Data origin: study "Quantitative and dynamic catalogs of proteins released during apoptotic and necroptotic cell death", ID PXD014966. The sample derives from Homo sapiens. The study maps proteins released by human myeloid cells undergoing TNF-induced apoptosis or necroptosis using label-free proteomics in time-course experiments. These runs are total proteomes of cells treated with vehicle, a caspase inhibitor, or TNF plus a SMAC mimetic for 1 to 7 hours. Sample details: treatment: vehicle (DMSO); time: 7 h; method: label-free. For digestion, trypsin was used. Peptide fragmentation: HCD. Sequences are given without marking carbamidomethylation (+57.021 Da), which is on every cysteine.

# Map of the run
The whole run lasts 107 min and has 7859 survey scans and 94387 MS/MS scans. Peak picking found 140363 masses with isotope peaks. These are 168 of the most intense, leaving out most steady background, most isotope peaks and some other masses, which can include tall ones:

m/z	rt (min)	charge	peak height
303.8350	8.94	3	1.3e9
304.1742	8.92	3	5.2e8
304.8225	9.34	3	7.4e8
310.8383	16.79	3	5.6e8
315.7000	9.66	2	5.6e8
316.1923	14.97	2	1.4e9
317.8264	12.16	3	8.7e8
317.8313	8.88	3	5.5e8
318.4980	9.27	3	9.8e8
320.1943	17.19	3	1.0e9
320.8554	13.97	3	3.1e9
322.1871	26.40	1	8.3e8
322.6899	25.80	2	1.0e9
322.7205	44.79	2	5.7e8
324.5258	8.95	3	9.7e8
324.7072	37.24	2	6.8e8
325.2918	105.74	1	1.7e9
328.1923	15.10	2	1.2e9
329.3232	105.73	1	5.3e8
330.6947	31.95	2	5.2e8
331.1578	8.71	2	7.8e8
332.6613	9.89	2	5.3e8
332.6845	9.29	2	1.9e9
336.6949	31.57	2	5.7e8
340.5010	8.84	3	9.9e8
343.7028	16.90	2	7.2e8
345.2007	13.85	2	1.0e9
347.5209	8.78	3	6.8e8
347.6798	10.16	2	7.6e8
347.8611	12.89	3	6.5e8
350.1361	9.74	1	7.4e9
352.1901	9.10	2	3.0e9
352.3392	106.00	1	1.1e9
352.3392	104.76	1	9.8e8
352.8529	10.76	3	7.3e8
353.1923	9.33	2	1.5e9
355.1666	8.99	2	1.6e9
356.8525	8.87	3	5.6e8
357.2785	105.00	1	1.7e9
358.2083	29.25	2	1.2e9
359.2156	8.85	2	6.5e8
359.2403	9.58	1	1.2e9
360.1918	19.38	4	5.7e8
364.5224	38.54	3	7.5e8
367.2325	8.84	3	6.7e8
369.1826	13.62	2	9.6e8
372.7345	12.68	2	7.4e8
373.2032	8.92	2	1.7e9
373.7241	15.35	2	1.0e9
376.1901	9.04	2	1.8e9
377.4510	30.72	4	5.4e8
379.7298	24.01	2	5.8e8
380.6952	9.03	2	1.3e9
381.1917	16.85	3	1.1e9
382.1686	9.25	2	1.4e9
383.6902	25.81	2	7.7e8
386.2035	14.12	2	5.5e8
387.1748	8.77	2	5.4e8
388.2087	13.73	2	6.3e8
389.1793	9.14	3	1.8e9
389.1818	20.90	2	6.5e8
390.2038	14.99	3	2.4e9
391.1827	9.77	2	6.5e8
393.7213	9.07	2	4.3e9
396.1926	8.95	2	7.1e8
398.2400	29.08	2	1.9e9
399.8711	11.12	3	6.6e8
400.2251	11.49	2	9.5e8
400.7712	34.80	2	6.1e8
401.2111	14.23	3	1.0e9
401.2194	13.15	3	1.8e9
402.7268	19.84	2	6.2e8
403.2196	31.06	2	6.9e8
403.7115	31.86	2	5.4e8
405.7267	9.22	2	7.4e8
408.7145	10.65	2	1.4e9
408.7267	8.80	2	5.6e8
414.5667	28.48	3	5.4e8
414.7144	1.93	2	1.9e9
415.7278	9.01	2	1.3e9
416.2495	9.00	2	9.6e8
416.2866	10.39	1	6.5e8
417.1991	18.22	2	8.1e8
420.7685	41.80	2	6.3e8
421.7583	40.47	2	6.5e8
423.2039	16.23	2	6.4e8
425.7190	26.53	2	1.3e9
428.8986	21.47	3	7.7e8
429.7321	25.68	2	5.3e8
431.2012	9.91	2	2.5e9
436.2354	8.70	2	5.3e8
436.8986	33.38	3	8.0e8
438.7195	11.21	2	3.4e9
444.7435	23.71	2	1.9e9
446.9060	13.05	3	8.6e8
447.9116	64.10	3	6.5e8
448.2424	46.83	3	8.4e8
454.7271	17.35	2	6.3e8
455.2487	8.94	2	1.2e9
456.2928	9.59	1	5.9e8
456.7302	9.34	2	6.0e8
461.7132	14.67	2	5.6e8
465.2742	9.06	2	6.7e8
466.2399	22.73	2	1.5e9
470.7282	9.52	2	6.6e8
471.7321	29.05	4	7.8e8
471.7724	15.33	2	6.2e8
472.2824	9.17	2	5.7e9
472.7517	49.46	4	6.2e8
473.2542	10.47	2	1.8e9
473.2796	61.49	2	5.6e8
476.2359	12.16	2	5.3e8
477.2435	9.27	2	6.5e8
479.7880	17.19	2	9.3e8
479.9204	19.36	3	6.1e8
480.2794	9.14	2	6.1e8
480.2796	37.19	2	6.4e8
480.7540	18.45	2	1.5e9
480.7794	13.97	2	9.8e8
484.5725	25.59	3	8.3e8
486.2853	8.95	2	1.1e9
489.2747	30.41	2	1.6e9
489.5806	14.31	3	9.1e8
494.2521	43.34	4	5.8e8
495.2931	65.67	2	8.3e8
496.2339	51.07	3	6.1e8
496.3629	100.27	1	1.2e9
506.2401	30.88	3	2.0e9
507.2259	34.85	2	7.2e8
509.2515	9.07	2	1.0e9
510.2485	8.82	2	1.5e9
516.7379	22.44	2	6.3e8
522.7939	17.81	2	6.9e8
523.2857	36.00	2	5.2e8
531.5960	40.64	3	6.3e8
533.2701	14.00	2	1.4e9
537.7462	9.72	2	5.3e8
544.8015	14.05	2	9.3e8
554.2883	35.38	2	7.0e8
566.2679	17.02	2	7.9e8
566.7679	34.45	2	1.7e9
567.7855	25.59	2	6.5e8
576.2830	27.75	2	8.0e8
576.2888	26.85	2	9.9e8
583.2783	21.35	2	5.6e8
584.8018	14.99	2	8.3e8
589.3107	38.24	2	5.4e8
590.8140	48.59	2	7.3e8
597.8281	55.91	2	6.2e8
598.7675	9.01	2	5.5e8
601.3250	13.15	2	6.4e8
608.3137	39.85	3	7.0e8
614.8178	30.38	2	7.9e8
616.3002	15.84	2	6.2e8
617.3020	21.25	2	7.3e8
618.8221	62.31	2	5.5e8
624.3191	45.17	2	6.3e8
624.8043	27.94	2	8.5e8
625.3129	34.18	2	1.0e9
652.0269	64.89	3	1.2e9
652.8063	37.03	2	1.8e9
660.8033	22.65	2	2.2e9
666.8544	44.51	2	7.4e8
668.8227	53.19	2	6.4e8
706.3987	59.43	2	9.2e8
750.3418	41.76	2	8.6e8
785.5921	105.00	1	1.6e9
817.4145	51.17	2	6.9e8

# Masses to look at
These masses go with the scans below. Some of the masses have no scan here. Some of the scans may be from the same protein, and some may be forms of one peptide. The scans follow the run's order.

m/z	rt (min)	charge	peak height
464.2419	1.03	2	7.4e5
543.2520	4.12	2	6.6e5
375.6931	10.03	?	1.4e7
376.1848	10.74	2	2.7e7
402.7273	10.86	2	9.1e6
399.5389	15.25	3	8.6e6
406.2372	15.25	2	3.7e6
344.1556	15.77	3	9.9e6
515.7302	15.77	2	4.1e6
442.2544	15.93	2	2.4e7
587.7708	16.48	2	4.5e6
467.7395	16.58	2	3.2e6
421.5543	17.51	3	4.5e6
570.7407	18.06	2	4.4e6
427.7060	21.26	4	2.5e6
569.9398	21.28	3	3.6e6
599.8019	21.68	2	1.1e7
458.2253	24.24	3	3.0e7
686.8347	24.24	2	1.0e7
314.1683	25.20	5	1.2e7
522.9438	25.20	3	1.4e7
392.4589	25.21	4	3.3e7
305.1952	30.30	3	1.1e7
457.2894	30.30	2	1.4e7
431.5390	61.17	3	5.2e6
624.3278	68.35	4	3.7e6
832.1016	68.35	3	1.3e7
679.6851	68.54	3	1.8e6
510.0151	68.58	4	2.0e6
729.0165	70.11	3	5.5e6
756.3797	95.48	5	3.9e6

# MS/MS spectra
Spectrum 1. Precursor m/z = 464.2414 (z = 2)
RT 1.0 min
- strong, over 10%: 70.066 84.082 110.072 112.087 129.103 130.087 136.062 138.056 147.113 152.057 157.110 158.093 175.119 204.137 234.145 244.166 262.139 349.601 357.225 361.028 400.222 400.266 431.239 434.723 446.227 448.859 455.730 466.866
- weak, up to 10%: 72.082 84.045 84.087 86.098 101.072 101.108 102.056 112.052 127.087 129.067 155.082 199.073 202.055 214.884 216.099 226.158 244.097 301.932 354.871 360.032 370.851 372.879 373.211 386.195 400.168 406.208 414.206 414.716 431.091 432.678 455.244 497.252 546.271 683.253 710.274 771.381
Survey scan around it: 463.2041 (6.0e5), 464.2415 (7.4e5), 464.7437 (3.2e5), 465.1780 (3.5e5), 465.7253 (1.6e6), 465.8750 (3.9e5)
Peaks accounted for:
| m/z | ion |
|---|---|
| 175.119 | y(1) |
| 431.239 | y(4) |
| 546.271 | y(5) |
| 771.381 | y(7) |
| 386.195 | y(7)++ |
| 497.252 | b(4) |
| 157.110 | y(1)-H2O |
| 158.093 | y(1)-NH3 |
| 455.244 | precursor-H2O++ |
| 455.730 | precursor-NH3++ |
| 70.066 | immonium P |
| 84.045 | immonium Q-NH3 |
| 101.072 | immonium Q |
| 112.087 | immonium R-NH3 |
Sequence: RPQDGQAR [90%]

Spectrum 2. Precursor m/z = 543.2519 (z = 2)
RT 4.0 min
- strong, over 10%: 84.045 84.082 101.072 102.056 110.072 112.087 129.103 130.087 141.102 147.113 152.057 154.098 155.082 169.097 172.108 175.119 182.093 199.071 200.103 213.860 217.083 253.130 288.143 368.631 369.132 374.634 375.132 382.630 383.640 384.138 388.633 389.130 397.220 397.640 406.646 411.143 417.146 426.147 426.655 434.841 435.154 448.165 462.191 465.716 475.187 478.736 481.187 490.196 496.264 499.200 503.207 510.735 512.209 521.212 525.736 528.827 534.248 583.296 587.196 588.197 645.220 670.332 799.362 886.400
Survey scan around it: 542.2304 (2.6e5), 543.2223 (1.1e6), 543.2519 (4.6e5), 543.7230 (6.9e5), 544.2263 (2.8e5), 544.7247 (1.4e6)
Peaks accounted for:
| m/z | ion |
|---|---|
| 253.130 | y(2) |
| 496.264 | y(4) |
| 583.296 | y(5) |
| 670.332 | y(6) |
| 799.362 | y(7) |
| 886.400 | y(8) |
| 200.103 | b(2) |
| 503.207 | b(5) |
| 465.716 | b(9)++ |
| 182.093 | b(2)-H2O |
| 101.072 | a(1) |
| 172.108 | a(2) |
| 534.248 | precursor-H2O++ |
| 84.045 | immonium E-H2O |
| 102.056 | immonium E |
| 110.072 | immonium H |
| 112.087 | immonium R-NH3 |
Sequence: QASESSSRPH [99%]

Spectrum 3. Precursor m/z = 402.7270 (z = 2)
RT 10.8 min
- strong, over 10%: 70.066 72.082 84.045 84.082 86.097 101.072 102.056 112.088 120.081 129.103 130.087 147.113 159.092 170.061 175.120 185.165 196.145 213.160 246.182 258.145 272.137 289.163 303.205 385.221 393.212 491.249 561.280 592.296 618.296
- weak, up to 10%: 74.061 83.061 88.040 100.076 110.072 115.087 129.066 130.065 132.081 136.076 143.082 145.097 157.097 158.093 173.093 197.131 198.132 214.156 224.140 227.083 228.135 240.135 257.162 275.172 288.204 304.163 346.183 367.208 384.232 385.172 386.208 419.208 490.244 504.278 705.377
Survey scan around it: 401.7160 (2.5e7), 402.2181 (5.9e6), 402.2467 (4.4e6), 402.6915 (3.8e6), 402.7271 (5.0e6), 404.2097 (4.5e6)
Peaks accounted for:
| m/z | ion |
|---|---|
| 147.113 | y(1) |
| 275.172 | y(2) |
| 491.249 | y(4) |
| 592.296 | y(5) |
| 705.377 | y(6) |
| 213.160 | b(2) |
| 129.103 | y(1)-H2O |
| 130.087 | y(1)-NH3 |
| 257.162 | y(2)-H2O |
| 258.145 | y(2)-NH3 |
| 386.208 | y(3)-H2O |
| 185.165 | a(2) |
| 72.082 | immonium V |
| 74.061 | immonium T |
| 84.045 | immonium E-H2O |
| 84.082 | immonium K-NH3 |
| 86.097 | immonium L/I |
| 101.072 | immonium Q |
| 102.056 | immonium E |
Sequence: VLTSEQK [95%]

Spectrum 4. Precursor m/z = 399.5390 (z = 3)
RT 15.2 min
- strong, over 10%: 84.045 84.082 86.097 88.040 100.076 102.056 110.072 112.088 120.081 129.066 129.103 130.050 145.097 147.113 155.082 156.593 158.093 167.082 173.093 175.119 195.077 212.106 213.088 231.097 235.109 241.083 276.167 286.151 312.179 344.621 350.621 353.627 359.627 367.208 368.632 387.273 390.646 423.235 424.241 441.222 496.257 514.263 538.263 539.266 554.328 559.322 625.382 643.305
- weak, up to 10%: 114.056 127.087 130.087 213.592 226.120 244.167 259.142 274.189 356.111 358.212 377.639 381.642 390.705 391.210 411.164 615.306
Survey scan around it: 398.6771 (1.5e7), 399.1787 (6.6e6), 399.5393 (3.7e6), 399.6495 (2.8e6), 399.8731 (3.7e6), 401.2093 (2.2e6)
Peaks accounted for:
| m/z | ion |
|---|---|
| 175.119 | y(1) |
| 312.179 | y(2) |
| 156.593 | y(2)++ |
| 441.222 | y(3) |
| 286.151 | b(2) |
| 514.263 | b(4) |
| 643.305 | b(5) |
| 158.093 | y(1)-NH3 |
| 212.106 | y(3)-H2O++ |
| 367.208 | b(3)-H2O |
| 496.257 | b(4)-H2O |
| 102.056 | a(1) |
| 84.045 | immonium E-H2O |
| 86.097 | immonium L/I |
| 110.072 | immonium H |
| 112.088 | immonium R-NH3 |
Sequence: ERVEELEHR [99%]

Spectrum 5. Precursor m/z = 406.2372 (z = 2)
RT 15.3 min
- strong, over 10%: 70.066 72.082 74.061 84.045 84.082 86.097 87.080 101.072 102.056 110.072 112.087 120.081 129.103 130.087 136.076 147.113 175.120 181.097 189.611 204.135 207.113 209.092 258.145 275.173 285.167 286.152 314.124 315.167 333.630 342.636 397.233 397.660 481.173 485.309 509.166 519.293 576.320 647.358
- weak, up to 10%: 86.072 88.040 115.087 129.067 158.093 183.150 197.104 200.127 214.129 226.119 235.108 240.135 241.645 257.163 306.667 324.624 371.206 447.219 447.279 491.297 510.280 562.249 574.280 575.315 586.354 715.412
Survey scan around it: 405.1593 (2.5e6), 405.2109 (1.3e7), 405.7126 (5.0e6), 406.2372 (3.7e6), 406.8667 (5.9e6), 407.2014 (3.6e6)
Peaks accounted for:
| m/z | ion |
|---|---|
| 147.113 | y(1) |
| 275.173 | y(2) |
| 485.309 | y(4) |
| 586.354 | y(5) |
| 226.119 | b(2) |
| 129.103 | y(1)-H2O |
| 130.087 | y(1)-NH3 |
| 257.163 | y(2)-H2O |
| 258.145 | y(2)-NH3 |
| 285.167 | y(5)-NH3++ |
| 209.092 | b(2)-NH3 |
| 519.293 | b(5)-H2O |
| 647.358 | b(6)-H2O |
| 101.072 | a(1) |
| 397.233 | precursor-H2O++ |
| 70.066 | immonium P |
| 74.061 | immonium T |
| 84.045 | immonium Q-NH3 |
| 84.082 | immonium K-NH3 |
| 86.097 | immonium L/I |
Sequence: QPTPIQK [95%]

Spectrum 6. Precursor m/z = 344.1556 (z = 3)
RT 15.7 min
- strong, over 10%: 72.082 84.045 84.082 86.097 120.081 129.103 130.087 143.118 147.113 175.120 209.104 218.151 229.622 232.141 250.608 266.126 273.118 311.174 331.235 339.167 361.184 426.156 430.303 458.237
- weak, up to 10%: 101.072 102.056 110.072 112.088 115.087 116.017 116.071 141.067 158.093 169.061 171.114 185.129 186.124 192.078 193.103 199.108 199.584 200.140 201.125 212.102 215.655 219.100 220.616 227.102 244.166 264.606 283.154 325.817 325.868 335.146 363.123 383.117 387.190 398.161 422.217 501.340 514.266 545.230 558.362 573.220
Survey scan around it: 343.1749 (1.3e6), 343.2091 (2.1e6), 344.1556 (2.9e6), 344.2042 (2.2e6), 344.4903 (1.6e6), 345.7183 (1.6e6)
Peaks accounted for:
| m/z | ion |
|---|---|
| 175.120 | y(1) |
| 232.141 | y(2) |
| 361.184 | y(3) |
| 458.237 | y(4) |
| 229.622 | y(4)++ |
| 209.104 | b(2) |
| 266.126 | b(3) |
| 426.156 | b(4) |
| 573.220 | b(5) |
| 158.093 | y(1)-NH3 |
| 220.616 | y(4)-H2O++ |
| 398.161 | a(4) |
| 545.230 | a(5) |
| 84.045 | immonium E-H2O |
| 102.056 | immonium E |
| 110.072 | immonium H |
| 112.088 | immonium R-NH3 |
| 120.081 | immonium F |
Sequence: AHGCFPEGR [99%]

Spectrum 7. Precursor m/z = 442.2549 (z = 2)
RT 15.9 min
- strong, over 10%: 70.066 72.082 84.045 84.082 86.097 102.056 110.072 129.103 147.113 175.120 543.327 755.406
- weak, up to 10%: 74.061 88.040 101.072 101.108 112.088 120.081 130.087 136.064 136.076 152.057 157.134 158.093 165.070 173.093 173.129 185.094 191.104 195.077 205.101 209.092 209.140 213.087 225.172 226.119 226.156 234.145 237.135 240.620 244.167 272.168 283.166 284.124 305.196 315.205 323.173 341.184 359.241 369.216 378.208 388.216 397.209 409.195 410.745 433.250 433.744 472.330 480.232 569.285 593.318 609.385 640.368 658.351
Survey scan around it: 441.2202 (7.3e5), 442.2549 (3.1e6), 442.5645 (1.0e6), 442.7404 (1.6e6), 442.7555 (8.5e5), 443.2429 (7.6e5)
Peaks accounted for:
| m/z | ion |
|---|---|
| 175.120 | y(1) |
| 543.327 | y(5) |
| 272.168 | y(5)++ |
| 658.351 | y(6) |
| 755.406 | y(7) |
| 378.208 | y(7)++ |
| 226.156 | b(2) |
| 341.184 | b(3) |
| 158.093 | y(1)-NH3 |
| 323.173 | b(3)-H2O |
| 101.108 | a(1) |
| 433.250 | precursor-H2O++ |
| 433.744 | precursor-NH3++ |
| 284.124 | DPA internal |
| 369.216 | PASL internal |
| 70.066 | immonium P |
| 84.082 | immonium K-NH3 |
| 86.097 | immonium L/I |
| 88.040 | immonium D |
| 112.088 | immonium R-NH3 |
Sequence: KPDPASLR [95%]

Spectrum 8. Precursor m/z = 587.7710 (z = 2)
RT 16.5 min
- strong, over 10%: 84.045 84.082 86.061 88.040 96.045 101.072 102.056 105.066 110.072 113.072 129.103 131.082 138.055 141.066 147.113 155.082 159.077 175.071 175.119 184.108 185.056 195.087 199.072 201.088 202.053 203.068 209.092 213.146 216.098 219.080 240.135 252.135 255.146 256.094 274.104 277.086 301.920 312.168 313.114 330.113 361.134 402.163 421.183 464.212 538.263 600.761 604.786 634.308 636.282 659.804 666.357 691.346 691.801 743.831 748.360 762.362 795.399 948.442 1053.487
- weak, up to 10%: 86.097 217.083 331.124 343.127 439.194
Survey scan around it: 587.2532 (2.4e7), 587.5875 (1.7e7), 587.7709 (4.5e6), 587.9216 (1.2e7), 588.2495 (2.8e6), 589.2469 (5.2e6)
Peaks accounted for:
| m/z | ion |
|---|---|
| 175.119 | y(1) |
| 464.212 | y(4) |
| 691.346 | y(7) |
| 748.360 | y(8) |
| 948.442 | y(10) |
| 209.092 | b(2)-H2O |
| 102.056 | a(1) |
| 84.045 | immonium E-H2O |
| 86.097 | immonium L/I |
| 88.040 | immonium D |
Sequence: EPAEGGGLSSDR [90%]
Likely also present: GTDSQAM[Oxidation]EEEKPEGHV [z=3] - b(2) 159.077, y(2) 255.146, b(3) 274.104, y(3) 312.168, b(4) 361.134, y(5) 538.263, y(6) 666.357, y(7) 795.399, y(9) 1053.487

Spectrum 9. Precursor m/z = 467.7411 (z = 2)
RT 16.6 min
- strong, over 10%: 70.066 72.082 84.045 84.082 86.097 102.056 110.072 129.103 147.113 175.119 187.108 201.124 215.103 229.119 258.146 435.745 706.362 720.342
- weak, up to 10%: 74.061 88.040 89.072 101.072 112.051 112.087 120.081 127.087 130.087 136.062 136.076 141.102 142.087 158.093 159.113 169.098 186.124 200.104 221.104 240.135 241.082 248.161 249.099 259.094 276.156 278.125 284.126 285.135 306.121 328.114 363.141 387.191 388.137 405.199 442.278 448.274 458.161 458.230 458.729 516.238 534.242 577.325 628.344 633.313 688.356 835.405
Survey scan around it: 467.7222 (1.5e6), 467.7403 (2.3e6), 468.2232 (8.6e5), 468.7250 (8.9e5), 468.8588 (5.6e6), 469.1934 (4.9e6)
Peaks accounted for:
| m/z | ion |
|---|---|
| 147.113 | y(1) |
| 248.161 | y(2) |
| 448.274 | y(4) |
| 577.325 | y(5) |
| 706.362 | y(6) |
| 835.405 | y(7) |
| 229.119 | b(2) |
| 129.103 | y(1)-H2O |
| 130.087 | y(1)-NH3 |
| 688.356 | y(6)-H2O |
| 201.124 | a(2) |
| 388.137 | EEE internal |
| 72.082 | immonium V |
| 74.061 | immonium T |
| 84.045 | immonium E-H2O |
| 84.082 | immonium K-NH3 |
| 86.097 | immonium L/I |
| 102.056 | immonium E |
Sequence: VEEESITK [99%]

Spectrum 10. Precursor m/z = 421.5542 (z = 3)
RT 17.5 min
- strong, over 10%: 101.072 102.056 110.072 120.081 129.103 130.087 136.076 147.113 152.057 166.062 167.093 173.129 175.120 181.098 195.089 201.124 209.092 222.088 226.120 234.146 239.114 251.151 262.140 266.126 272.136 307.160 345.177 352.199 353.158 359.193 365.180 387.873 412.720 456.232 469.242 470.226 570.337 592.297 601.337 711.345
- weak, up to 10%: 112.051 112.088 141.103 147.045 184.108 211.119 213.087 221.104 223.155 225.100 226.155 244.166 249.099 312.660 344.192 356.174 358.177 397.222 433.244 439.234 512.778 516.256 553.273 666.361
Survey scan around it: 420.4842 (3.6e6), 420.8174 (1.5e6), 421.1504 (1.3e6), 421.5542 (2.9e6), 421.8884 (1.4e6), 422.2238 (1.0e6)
Peaks accounted for:
| m/z | ion |
|---|---|
| 147.113 | y(1) |
| 262.140 | y(2) |
| 359.193 | y(3) |
| 312.660 | y(5)++ |
| 711.345 | y(6) |
| 356.174 | y(6)++ |
| 412.720 | y(7)++ |
| 456.232 | y(8)++ |
| 512.778 | y(9)++ |
| 387.873 | y(10)+++ |
| 239.114 | b(2) |
| 352.199 | b(3) |
| 439.234 | b(4) |
| 129.103 | y(1)-H2O |
| 130.087 | y(1)-NH3 |
| 469.242 | y(4)-H2O |
| 470.226 | y(4)-NH3 |
| 221.104 | b(2)-H2O |
| 211.119 | a(2) |
| 353.158 | SHQ internal |
| 101.072 | immonium Q |
| 110.072 | immonium H |
Sequence: THLSLSHQPDK [99%]

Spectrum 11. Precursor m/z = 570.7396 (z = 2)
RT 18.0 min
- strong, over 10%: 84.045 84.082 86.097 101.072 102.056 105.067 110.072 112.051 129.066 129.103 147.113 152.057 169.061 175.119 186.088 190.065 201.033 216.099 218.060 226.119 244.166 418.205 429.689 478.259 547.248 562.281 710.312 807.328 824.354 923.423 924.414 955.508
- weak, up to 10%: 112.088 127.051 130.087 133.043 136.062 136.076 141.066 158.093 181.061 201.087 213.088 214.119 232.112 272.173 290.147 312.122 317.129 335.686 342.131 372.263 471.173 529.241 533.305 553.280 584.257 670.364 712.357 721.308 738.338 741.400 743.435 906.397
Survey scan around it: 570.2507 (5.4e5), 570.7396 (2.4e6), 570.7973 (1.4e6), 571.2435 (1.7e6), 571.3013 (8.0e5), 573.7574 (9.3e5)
Peaks accounted for:
| m/z | ion |
|---|---|
| 175.119 | y(1) |
| 290.147 | y(2) |
| 418.205 | y(4) |
| 547.248 | y(5) |
| 710.312 | y(6) |
| 824.354 | y(7) |
| 923.423 | y(8) |
| 218.060 | b(2) |
| 317.129 | b(3) |
| 158.093 | y(1)-NH3 |
| 529.241 | y(5)-H2O |
| 807.328 | y(7)-NH3 |
| 906.397 | y(8)-NH3 |
| 190.065 | a(2) |
| 101.072 | GA-CO internal |
| 129.066 | GA internal |
| 214.119 | VN internal |
| 84.045 | immonium E-H2O |
| 102.056 | immonium E |
| 112.088 | immonium R-NH3 |
| 133.043 | immonium C(cam) |
| 136.076 | immonium Y |
Sequence: GCVNYEGADR [99%]

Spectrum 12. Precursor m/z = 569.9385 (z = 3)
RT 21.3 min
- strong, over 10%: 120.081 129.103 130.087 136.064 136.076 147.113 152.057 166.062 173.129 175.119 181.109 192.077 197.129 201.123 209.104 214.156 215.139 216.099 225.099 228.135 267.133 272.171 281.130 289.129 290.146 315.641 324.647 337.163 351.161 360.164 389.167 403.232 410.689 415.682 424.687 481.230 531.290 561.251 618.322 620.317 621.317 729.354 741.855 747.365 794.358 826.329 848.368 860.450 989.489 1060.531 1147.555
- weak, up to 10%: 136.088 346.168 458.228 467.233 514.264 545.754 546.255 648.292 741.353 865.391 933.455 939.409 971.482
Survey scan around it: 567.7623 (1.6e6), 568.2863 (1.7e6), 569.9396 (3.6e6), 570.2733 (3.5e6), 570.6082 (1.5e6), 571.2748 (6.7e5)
Peaks accounted for:
| m/z | ion |
|---|---|
| 175.119 | y(1) |
| 290.146 | y(2) |
| 403.232 | y(3) |
| 531.290 | y(4) |
| 618.322 | y(5) |
| 747.365 | y(6) |
| 860.450 | y(7) |
| 989.489 | y(8) |
| 1060.531 | y(9) |
| 1147.555 | y(10) |
| 209.104 | b(2) |
| 337.163 | b(3) |
| 561.251 | b(5) |
| 281.130 | b(5)++ |
| 648.292 | b(6) |
| 324.647 | b(6)++ |
| 360.164 | b(7)++ |
| 848.368 | b(8) |
| 424.687 | b(8)++ |
| 481.230 | b(9)++ |
| 545.754 | b(10)++ |
| 514.264 | y(4)-NH3 |
| 729.354 | y(6)-H2O |
| 971.482 | y(8)-H2O |
| 741.353 | y(13)-H2O++ |
| 315.641 | b(6)-H2O++ |
| 351.161 | b(7)-H2O++ |
| 415.682 | b(8)-H2O++ |
| 181.109 | a(2) |
| 216.099 | QS internal |
| 225.099 | SH internal |
| 458.228 | IESQ internal |
| 546.255 | b(10)++ 13C |
| 741.855 | y(13)-H2O++ 13C |
Sequence: AHQSHSAEIESQIDR [99%]

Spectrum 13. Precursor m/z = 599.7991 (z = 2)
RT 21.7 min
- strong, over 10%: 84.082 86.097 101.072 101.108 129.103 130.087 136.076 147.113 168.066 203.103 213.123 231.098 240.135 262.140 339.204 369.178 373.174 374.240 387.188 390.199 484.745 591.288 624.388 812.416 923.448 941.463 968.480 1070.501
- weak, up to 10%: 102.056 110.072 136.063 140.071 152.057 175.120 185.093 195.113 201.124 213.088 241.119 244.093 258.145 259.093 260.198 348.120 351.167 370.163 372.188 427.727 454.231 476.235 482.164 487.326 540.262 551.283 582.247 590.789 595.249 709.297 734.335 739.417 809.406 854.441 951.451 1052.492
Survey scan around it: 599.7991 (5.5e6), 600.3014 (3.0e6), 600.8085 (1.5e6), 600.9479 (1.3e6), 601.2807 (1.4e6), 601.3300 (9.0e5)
Peaks accounted for:
| m/z | ion |
|---|---|
| 147.113 | y(1) |
| 262.140 | y(2) |
| 390.199 | y(3) |
| 812.416 | y(7) |
| 941.463 | y(8) |
| 1070.501 | y(9) |
| 258.145 | b(2) |
| 387.188 | b(3) |
| 809.406 | b(7) |
| 1052.492 | b(9) |
| 129.103 | y(1)-H2O |
| 130.087 | y(1)-NH3 |
| 372.188 | y(3)-H2O |
| 373.174 | y(3)-NH3 |
| 923.448 | y(8)-H2O |
| 240.135 | b(2)-H2O |
| 241.119 | b(2)-NH3 |
| 369.178 | b(3)-H2O |
| 370.163 | b(3)-NH3 |
| 582.247 | b(5)-NH3 |
| 101.108 | a(1) |
| 591.288 | precursor-NH3++ |
| 339.204 | PLQ internal |
| 454.231 | DPLQ internal |
| 551.283 | PDPLQ internal |
| 84.082 | immonium K-NH3 |
| 86.097 | immonium L/I |
| 101.072 | immonium Q |
| 102.056 | immonium E |
Sequence: KEEPDPLQDK [99%]

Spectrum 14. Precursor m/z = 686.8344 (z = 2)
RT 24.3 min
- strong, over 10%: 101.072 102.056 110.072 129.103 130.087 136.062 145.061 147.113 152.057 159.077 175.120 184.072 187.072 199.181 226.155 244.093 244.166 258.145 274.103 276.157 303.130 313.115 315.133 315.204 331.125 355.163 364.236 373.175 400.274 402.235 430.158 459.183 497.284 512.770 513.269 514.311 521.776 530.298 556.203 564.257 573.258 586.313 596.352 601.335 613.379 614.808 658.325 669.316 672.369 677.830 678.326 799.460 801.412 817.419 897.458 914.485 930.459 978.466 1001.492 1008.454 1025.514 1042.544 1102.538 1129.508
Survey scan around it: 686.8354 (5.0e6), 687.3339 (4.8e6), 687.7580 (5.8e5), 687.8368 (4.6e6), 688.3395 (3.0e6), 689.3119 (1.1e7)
Peaks accounted for:
| m/z | ion |
|---|---|
| 147.113 | y(1) |
| 244.166 | y(2) |
| 514.311 | y(4) |
| 613.379 | y(5) |
| 799.460 | y(6) |
| 914.485 | y(7) |
| 1042.544 | y(8) |
| 521.776 | y(8)++ |
| 614.808 | y(10)++ |
| 658.325 | y(11)++ |
| 145.061 | b(2) |
| 331.125 | b(4) |
| 459.183 | b(5) |
| 1129.508 | b(10) |
| 129.103 | y(1)-H2O |
| 130.087 | y(1)-NH3 |
| 226.155 | y(2)-H2O |
| 497.284 | y(4)-NH3 |
| 596.352 | y(5)-NH3 |
| 897.458 | y(7)-NH3 |
| 1025.514 | y(8)-NH3 |
| 512.770 | y(8)-H2O++ |
| 184.072 | b(3)-H2O |
| 313.115 | b(4)-H2O |
| 556.203 | b(6)-H2O |
| 303.130 | a(4) |
| 677.830 | precursor-H2O++ |
| 678.326 | precursor-NH3++ |
| 159.077 | GE-CO internal |
| 187.072 | GE internal |
| 244.093 | QD internal |
| 274.103 | SGE internal |
| 315.133 | GEQ internal |
| 430.158 | GEQD internal |
| 101.072 | immonium Q |
| 102.056 | immonium E |
Sequence: GSGEQDWVNRPK [99%]
Likely also present: GDVTAEEAAGASPAK [z=2] - y(3) 315.204, b(4) 373.175, y(4) 402.235, y(6) 530.298, y(7) 601.335, y(8) 672.369, y(9) 801.412, y(10) 930.459, y(11) 1001.492, y(12) 1102.538

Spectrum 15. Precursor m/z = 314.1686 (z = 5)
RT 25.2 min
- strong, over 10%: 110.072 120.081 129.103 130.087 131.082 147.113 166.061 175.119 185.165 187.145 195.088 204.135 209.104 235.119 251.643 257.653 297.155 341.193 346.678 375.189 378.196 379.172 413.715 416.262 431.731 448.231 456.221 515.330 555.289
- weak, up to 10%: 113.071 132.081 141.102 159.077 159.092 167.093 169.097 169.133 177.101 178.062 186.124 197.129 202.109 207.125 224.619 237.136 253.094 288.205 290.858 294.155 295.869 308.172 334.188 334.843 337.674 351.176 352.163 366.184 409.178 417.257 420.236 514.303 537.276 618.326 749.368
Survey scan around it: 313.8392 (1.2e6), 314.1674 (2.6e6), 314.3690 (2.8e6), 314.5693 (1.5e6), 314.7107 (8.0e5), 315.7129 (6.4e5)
Peaks accounted for:
| m/z | ion |
|---|---|
| 147.113 | y(1) |
| 204.135 | y(2) |
| 341.193 | y(3) |
| 456.221 | y(4) |
| 555.289 | y(5) |
| 346.678 | y(6)++ |
| 749.368 | y(7) |
| 375.189 | y(7)++ |
| 431.731 | y(8)++ |
| 235.119 | b(2) |
| 334.188 | b(3) |
| 448.231 | b(4) |
| 224.619 | b(4)++ |
| 129.103 | y(1)-H2O |
| 130.087 | y(1)-NH3 |
| 186.124 | y(2)-H2O |
| 537.276 | y(5)-H2O |
| 337.674 | y(6)-H2O++ |
| 366.184 | y(7)-H2O++ |
| 294.155 | b(6)-NH3++ |
| 207.125 | a(2) |
| 420.236 | a(4) |
| 131.082 | GT-CO internal |
| 159.077 | GT internal |
| 167.093 | GH-CO internal |
| 195.088 | GH internal |
| 237.136 | HV internal |
| 253.094 | DH internal |
| 308.172 | IGH internal |
| 351.176 | HVN internal |
| 352.163 | HVD internal |
| 110.072 | immonium H |
Sequence: PHVNVGTIGHVDHGK [99%]

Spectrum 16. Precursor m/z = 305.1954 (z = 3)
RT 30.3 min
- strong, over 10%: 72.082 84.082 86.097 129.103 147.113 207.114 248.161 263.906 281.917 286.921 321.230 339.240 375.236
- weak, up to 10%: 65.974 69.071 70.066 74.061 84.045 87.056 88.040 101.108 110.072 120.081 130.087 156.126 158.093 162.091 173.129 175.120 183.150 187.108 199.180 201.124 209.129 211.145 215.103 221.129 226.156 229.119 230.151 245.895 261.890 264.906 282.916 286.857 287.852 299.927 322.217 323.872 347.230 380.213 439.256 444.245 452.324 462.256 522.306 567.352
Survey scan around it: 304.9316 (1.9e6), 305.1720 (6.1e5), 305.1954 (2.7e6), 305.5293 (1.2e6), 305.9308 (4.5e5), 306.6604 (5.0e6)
Peaks accounted for:
| m/z | ion |
|---|---|
| 147.113 | y(1) |
| 74.061 | y(1)++ |
| 248.161 | y(2) |
| 347.230 | y(3) |
| 462.256 | y(4) |
| 226.156 | b(2) |
| 339.240 | b(3) |
| 452.324 | b(4) |
| 567.352 | b(5) |
| 129.103 | y(1)-H2O |
| 130.087 | y(1)-NH3 |
| 230.151 | y(2)-H2O |
| 444.245 | y(4)-H2O |
| 209.129 | b(2)-NH3 |
| 321.230 | b(3)-H2O |
| 322.217 | b(3)-NH3 |
| 375.236 | b(7)-H2O++ |
| 101.108 | a(1) |
| 439.256 | PILD internal |
| 70.066 | immonium P |
| 72.082 | immonium V |
| 84.082 | immonium K-NH3 |
| 86.097 | immonium L/I |
| 88.040 | immonium D |
Sequence: KPILDVTK [90%]

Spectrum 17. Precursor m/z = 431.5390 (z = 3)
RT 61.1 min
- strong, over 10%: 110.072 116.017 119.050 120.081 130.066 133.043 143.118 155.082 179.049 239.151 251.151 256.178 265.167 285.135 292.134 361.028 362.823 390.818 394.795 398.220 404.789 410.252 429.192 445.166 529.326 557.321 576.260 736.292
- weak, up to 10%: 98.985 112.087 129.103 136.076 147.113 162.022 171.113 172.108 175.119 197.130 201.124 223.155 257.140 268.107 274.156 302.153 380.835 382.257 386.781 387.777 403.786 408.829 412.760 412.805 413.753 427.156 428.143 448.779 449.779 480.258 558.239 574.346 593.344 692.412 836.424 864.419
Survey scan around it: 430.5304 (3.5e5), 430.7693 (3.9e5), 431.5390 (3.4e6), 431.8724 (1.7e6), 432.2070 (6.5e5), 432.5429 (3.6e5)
Peaks accounted for:
| m/z | ion |
|---|---|
| 179.049 | y(1) |
| 292.134 | y(2) |
| 429.192 | y(3) |
| 576.260 | y(4) |
| 736.292 | y(5) |
| 256.178 | b(2) |
| 410.252 | b(4) |
| 557.321 | b(5) |
| 864.419 | b(7) |
| 239.151 | b(2)-NH3 |
| 382.257 | a(4) |
| 529.326 | a(5) |
| 836.424 | a(7) |
| 155.082 | PG internal |
| 223.155 | HL-CO internal |
| 251.151 | HL internal |
| 257.140 | FH-CO internal |
| 285.135 | FH internal |
| 302.153 | PGF internal |
| 398.220 | FHL internal |
| 445.166 | CFH internal |
| 110.072 | immonium H |
| 112.087 | immonium R-NH3 |
| 120.081 | immonium F |
| 133.043 | immonium C(cam) |
Sequence: VRPGFCFHLC [99%]

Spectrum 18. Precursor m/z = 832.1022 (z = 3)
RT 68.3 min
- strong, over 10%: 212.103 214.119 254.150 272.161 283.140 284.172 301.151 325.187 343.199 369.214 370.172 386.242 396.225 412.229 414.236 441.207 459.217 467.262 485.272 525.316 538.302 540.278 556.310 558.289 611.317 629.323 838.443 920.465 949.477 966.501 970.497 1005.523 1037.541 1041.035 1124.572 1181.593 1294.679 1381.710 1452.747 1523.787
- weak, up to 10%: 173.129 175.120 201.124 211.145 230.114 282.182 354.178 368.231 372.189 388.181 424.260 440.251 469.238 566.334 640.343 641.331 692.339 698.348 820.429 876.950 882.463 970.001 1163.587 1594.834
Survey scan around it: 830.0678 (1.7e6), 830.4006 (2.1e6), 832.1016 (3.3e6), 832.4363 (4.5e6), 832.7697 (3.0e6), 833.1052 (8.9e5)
Peaks accounted for:
| m/z | ion |
|---|---|
| 284.172 | y(2) |
| 412.229 | y(4) |
| 525.316 | y(5) |
| 640.343 | y(6) |
| 838.443 | y(8) |
| 966.501 | y(9) |
| 1037.541 | y(10) |
| 1124.572 | y(11) |
| 1181.593 | y(12) |
| 1294.679 | y(13) |
| 1381.710 | y(14) |
| 1452.747 | y(15) |
| 1523.787 | y(16) |
| 1594.834 | y(17) |
| 876.950 | y(19)++ |
| 920.465 | y(20)++ |
| 970.001 | y(21)++ |
| 1005.523 | y(22)++ |
| 1041.035 | y(23)++ |
| 214.119 | b(3) |
| 301.151 | b(4) |
| 414.236 | b(5) |
| 485.272 | b(6) |
| 556.310 | b(7) |
| 820.429 | y(8)-H2O |
| 949.477 | y(9)-NH3 |
| 1163.587 | y(12)-H2O |
| 283.140 | b(4)-H2O |
| 396.225 | b(5)-H2O |
| 467.262 | b(6)-H2O |
| 538.302 | b(7)-H2O |
| 882.463 | b(11)-H2O |
| 386.242 | a(5) |
| 173.129 | SL-CO internal |
| 201.124 | SL internal |
| 212.103 | AAS-H2O internal |
| 230.114 | AAS internal |
| 254.150 | ASL-H2O internal |
| 272.161 | ASL internal |
| 343.199 | AASL internal |
| 970.497 | y(21)++ 13C |
Sequence: AAASLAAVSGTAAASLGSAQPTDLGAHK [99%]

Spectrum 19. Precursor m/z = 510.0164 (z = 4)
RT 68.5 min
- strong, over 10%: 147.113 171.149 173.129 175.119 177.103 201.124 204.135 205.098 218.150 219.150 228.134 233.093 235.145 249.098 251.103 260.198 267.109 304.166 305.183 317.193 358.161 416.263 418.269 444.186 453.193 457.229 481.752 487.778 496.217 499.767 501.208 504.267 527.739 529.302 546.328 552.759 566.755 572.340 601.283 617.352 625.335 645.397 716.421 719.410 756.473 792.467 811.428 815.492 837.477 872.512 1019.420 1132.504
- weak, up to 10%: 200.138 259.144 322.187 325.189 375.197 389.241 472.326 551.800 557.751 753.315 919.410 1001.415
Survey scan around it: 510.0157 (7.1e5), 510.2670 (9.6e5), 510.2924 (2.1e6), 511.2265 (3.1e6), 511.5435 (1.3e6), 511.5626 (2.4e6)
Peaks accounted for:
| m/z | ion |
|---|---|
| 147.113 | y(1) |
| 204.135 | y(2) |
| 305.183 | y(3) |
| 418.269 | y(4) |
| 546.328 | y(5) |
| 645.397 | y(6) |
| 792.467 | y(7) |
| 267.109 | b(2) |
| 453.193 | b(8)++ |
| 1019.420 | b(9) |
| 1132.504 | b(10) |
| 566.755 | b(10)++ |
| 201.124 | y(4)-NH3++ |
| 529.302 | y(5)-NH3 |
| 249.098 | b(2)-H2O |
| 444.186 | b(8)-H2O++ |
| 1001.415 | b(9)-H2O |
| 501.208 | b(9)-H2O++ |
| 557.751 | b(10)-H2O++ |
Sequence: EHLGHESDNLLFVQITGK [99%]
Likely also present: KDEDIPLFPVQTK [z=3] - y(5) 572.340, b(5) 601.283, y(6) 719.410, b(7) 811.428

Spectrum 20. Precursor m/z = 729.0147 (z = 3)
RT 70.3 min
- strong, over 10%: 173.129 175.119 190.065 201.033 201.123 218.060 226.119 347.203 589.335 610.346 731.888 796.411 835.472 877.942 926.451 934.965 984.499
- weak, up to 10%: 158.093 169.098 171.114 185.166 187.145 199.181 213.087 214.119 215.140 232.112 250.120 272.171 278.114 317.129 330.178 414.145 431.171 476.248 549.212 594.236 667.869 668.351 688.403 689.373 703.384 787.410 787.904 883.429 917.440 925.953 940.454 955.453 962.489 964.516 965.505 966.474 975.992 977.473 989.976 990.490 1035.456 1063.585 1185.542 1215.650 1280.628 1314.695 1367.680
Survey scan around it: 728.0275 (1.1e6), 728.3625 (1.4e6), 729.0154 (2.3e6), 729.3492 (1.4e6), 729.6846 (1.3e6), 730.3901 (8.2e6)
Relative to scan 11, this peptide measures about 1044.56 Da heavier. Recurring here: that scan's b(2), b(3) and y(1).
Peaks accounted for:
| m/z | ion |
|---|---|
| 175.119 | y(1) |
| 347.203 | y(3) |
| 476.248 | y(4) |
| 589.335 | y(5) |
| 688.403 | y(6) |
| 835.472 | y(7) |
| 964.516 | y(8) |
| 1063.585 | y(9) |
| 610.346 | y(10)++ |
| 703.384 | y(12)++ |
| 731.888 | y(13)++ |
| 796.411 | y(14)++ |
| 877.942 | y(15)++ |
| 934.965 | y(16)++ |
| 984.499 | y(17)++ |
| 218.060 | b(2) |
| 317.129 | b(3) |
| 431.171 | b(4) |
| 594.236 | b(5) |
| 158.093 | y(1)-NH3 |
| 330.178 | y(3)-NH3 |
| 787.410 | y(14)-H2O++ |
| 787.904 | y(14)-NH3++ |
| 925.953 | y(16)-H2O++ |
| 926.451 | y(16)-NH3++ |
| 975.992 | y(17)-NH3++ |
| 414.145 | b(4)-NH3 |
| 190.065 | a(2) |
| 214.119 | VN internal |
| 250.120 | NY-CO internal |
| 278.114 | NY internal |
Sequence: GCVNYEGADRVEFVIETAR [99%]

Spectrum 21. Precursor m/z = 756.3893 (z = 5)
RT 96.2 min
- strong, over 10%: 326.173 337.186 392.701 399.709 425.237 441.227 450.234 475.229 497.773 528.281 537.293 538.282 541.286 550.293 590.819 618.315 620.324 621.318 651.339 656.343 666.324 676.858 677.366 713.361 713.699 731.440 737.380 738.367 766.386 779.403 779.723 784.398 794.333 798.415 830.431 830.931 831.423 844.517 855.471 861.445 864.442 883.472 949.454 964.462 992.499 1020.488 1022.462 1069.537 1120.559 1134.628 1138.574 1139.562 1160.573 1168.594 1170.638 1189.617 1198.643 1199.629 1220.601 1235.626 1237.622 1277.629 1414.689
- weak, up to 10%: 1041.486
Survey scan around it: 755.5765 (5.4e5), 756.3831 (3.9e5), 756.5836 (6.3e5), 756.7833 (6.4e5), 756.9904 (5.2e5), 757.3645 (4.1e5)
Peaks accounted for:
| m/z | ion |
|---|---|
| 537.293 | y(4) |
| 666.324 | y(5) |
| 737.380 | y(6) |
| 949.454 | y(8) |
| 475.229 | y(8)++ |
| 1020.488 | y(9) |
| 1220.601 | y(11) |
| 1277.629 | y(12) |
| 1414.689 | y(13) |
| 864.442 | y(16)++ |
| 964.462 | y(18)++ |
| 1069.537 | y(20)++ |
| 713.361 | y(20)+++ |
| 1168.594 | y(22)++ |
| 779.403 | y(22)+++ |
| 651.339 | b(5) |
| 326.173 | b(5)++ |
| 798.415 | b(6) |
| 399.709 | b(6)++ |
| 450.234 | b(7)++ |
| 550.293 | b(9)++ |
| 1198.643 | b(10) |
| 441.227 | b(7)-H2O++ |
| 497.773 | b(8)-H2O++ |
| 541.286 | b(9)-H2O++ |
| 590.819 | b(10)-H2O++ |
| 713.699 | y(20)+++ 13C |
Sequence: M[Oxidation]RPHIFTLSVPFPTPLEAEIAHGSLAPDAEPHQR [99%]

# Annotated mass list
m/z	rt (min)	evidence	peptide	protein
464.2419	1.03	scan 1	RPQDGQAR	MTHFD1L
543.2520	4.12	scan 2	QASESSSRPH	UCK2
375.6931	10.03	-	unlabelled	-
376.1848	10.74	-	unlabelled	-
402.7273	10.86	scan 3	VLTSEQK	UCK2
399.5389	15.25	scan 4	ERVEELEHR	GOLGA2
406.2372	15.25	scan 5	QPTPIQK	DDX27
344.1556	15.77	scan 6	AHGCFPEGR	IRF2BP2
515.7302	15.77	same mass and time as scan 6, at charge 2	AHGCFPEGR	IRF2BP2
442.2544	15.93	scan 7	KPDPASLR	CIAPIN1
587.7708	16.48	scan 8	EPAEGGGLSSDR	RAB11FIP1
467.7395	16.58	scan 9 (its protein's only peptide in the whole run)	VEEESITK	CLIP1 (or a close relative) (rests on one peptide)
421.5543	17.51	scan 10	THLSLSHQPDK	MTHFD1L
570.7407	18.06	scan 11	GCVNYEGADR	IRF2BP2 (or a close relative)
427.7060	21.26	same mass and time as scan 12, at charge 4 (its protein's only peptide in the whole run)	AHQSHSAEIESQIDR	SIKE1 (rests on one peptide)
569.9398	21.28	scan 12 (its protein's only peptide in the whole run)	AHQSHSAEIESQIDR	SIKE1 (rests on one peptide)
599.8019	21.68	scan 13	KEEPDPLQDK	FAM210A
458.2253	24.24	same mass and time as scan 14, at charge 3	GSGEQDWVNRPK	IRF2BP2
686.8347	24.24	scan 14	GSGEQDWVNRPK	IRF2BP2
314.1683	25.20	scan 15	PHVNVGTIGHVDHGK	TUFM
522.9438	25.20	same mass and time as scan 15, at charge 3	PHVNVGTIGHVDHGK	TUFM
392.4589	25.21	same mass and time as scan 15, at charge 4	PHVNVGTIGHVDHGK	TUFM
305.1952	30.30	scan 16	KPILDVTK	LZTFL1
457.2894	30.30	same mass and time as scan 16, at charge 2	KPILDVTK	LZTFL1
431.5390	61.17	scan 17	VRPGFCFHLC	DHX9
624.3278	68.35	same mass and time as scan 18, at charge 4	AAASLAAVSGTAAASLGSAQPTDLGAHK	IRF2BP2
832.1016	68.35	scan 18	AAASLAAVSGTAAASLGSAQPTDLGAHK	IRF2BP2
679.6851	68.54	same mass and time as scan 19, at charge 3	EHLGHESDNLLFVQITGK	CIAPIN1
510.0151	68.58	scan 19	EHLGHESDNLLFVQITGK	CIAPIN1
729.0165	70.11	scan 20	GCVNYEGADRVEFVIETAR	IRF2BP2
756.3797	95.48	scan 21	M[Oxidation]RPHIFTLSVPFPTPLEAEIAHGSLAPDAEPHQR	LAGE3

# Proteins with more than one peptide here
- Scans 1 and 10: 2 peptides of Monofunctional C1-tetrahydrofolate synthase, mitochondrial (MTHFD1L, Q6UB35). These scans cover residues 51-58 and 910-920 of its 978 residues.
- Scans 2 and 3: 2 peptides of Uridine-cytidine kinase 2 (UCK2, Q9BZX2). These scans cover residues 67-73 and 252-261 of its 261 residues.
- Scans 6, 11, 14, 18 and 20: 5 peptides of Interferon regulatory factor 2-binding protein 2 (IRF2BP2, Q7Z5L9). These scans cover residues 39-57, 62-70, 209-236 and 292-303 of its 587 residues. 1 of the peptides could also come from a close relative.
- Scans 7 and 19: 2 peptides of Anamorsin (CIAPIN1, Q6FI81). These scans cover residues 145-162 and 226-233 of its 312 residues.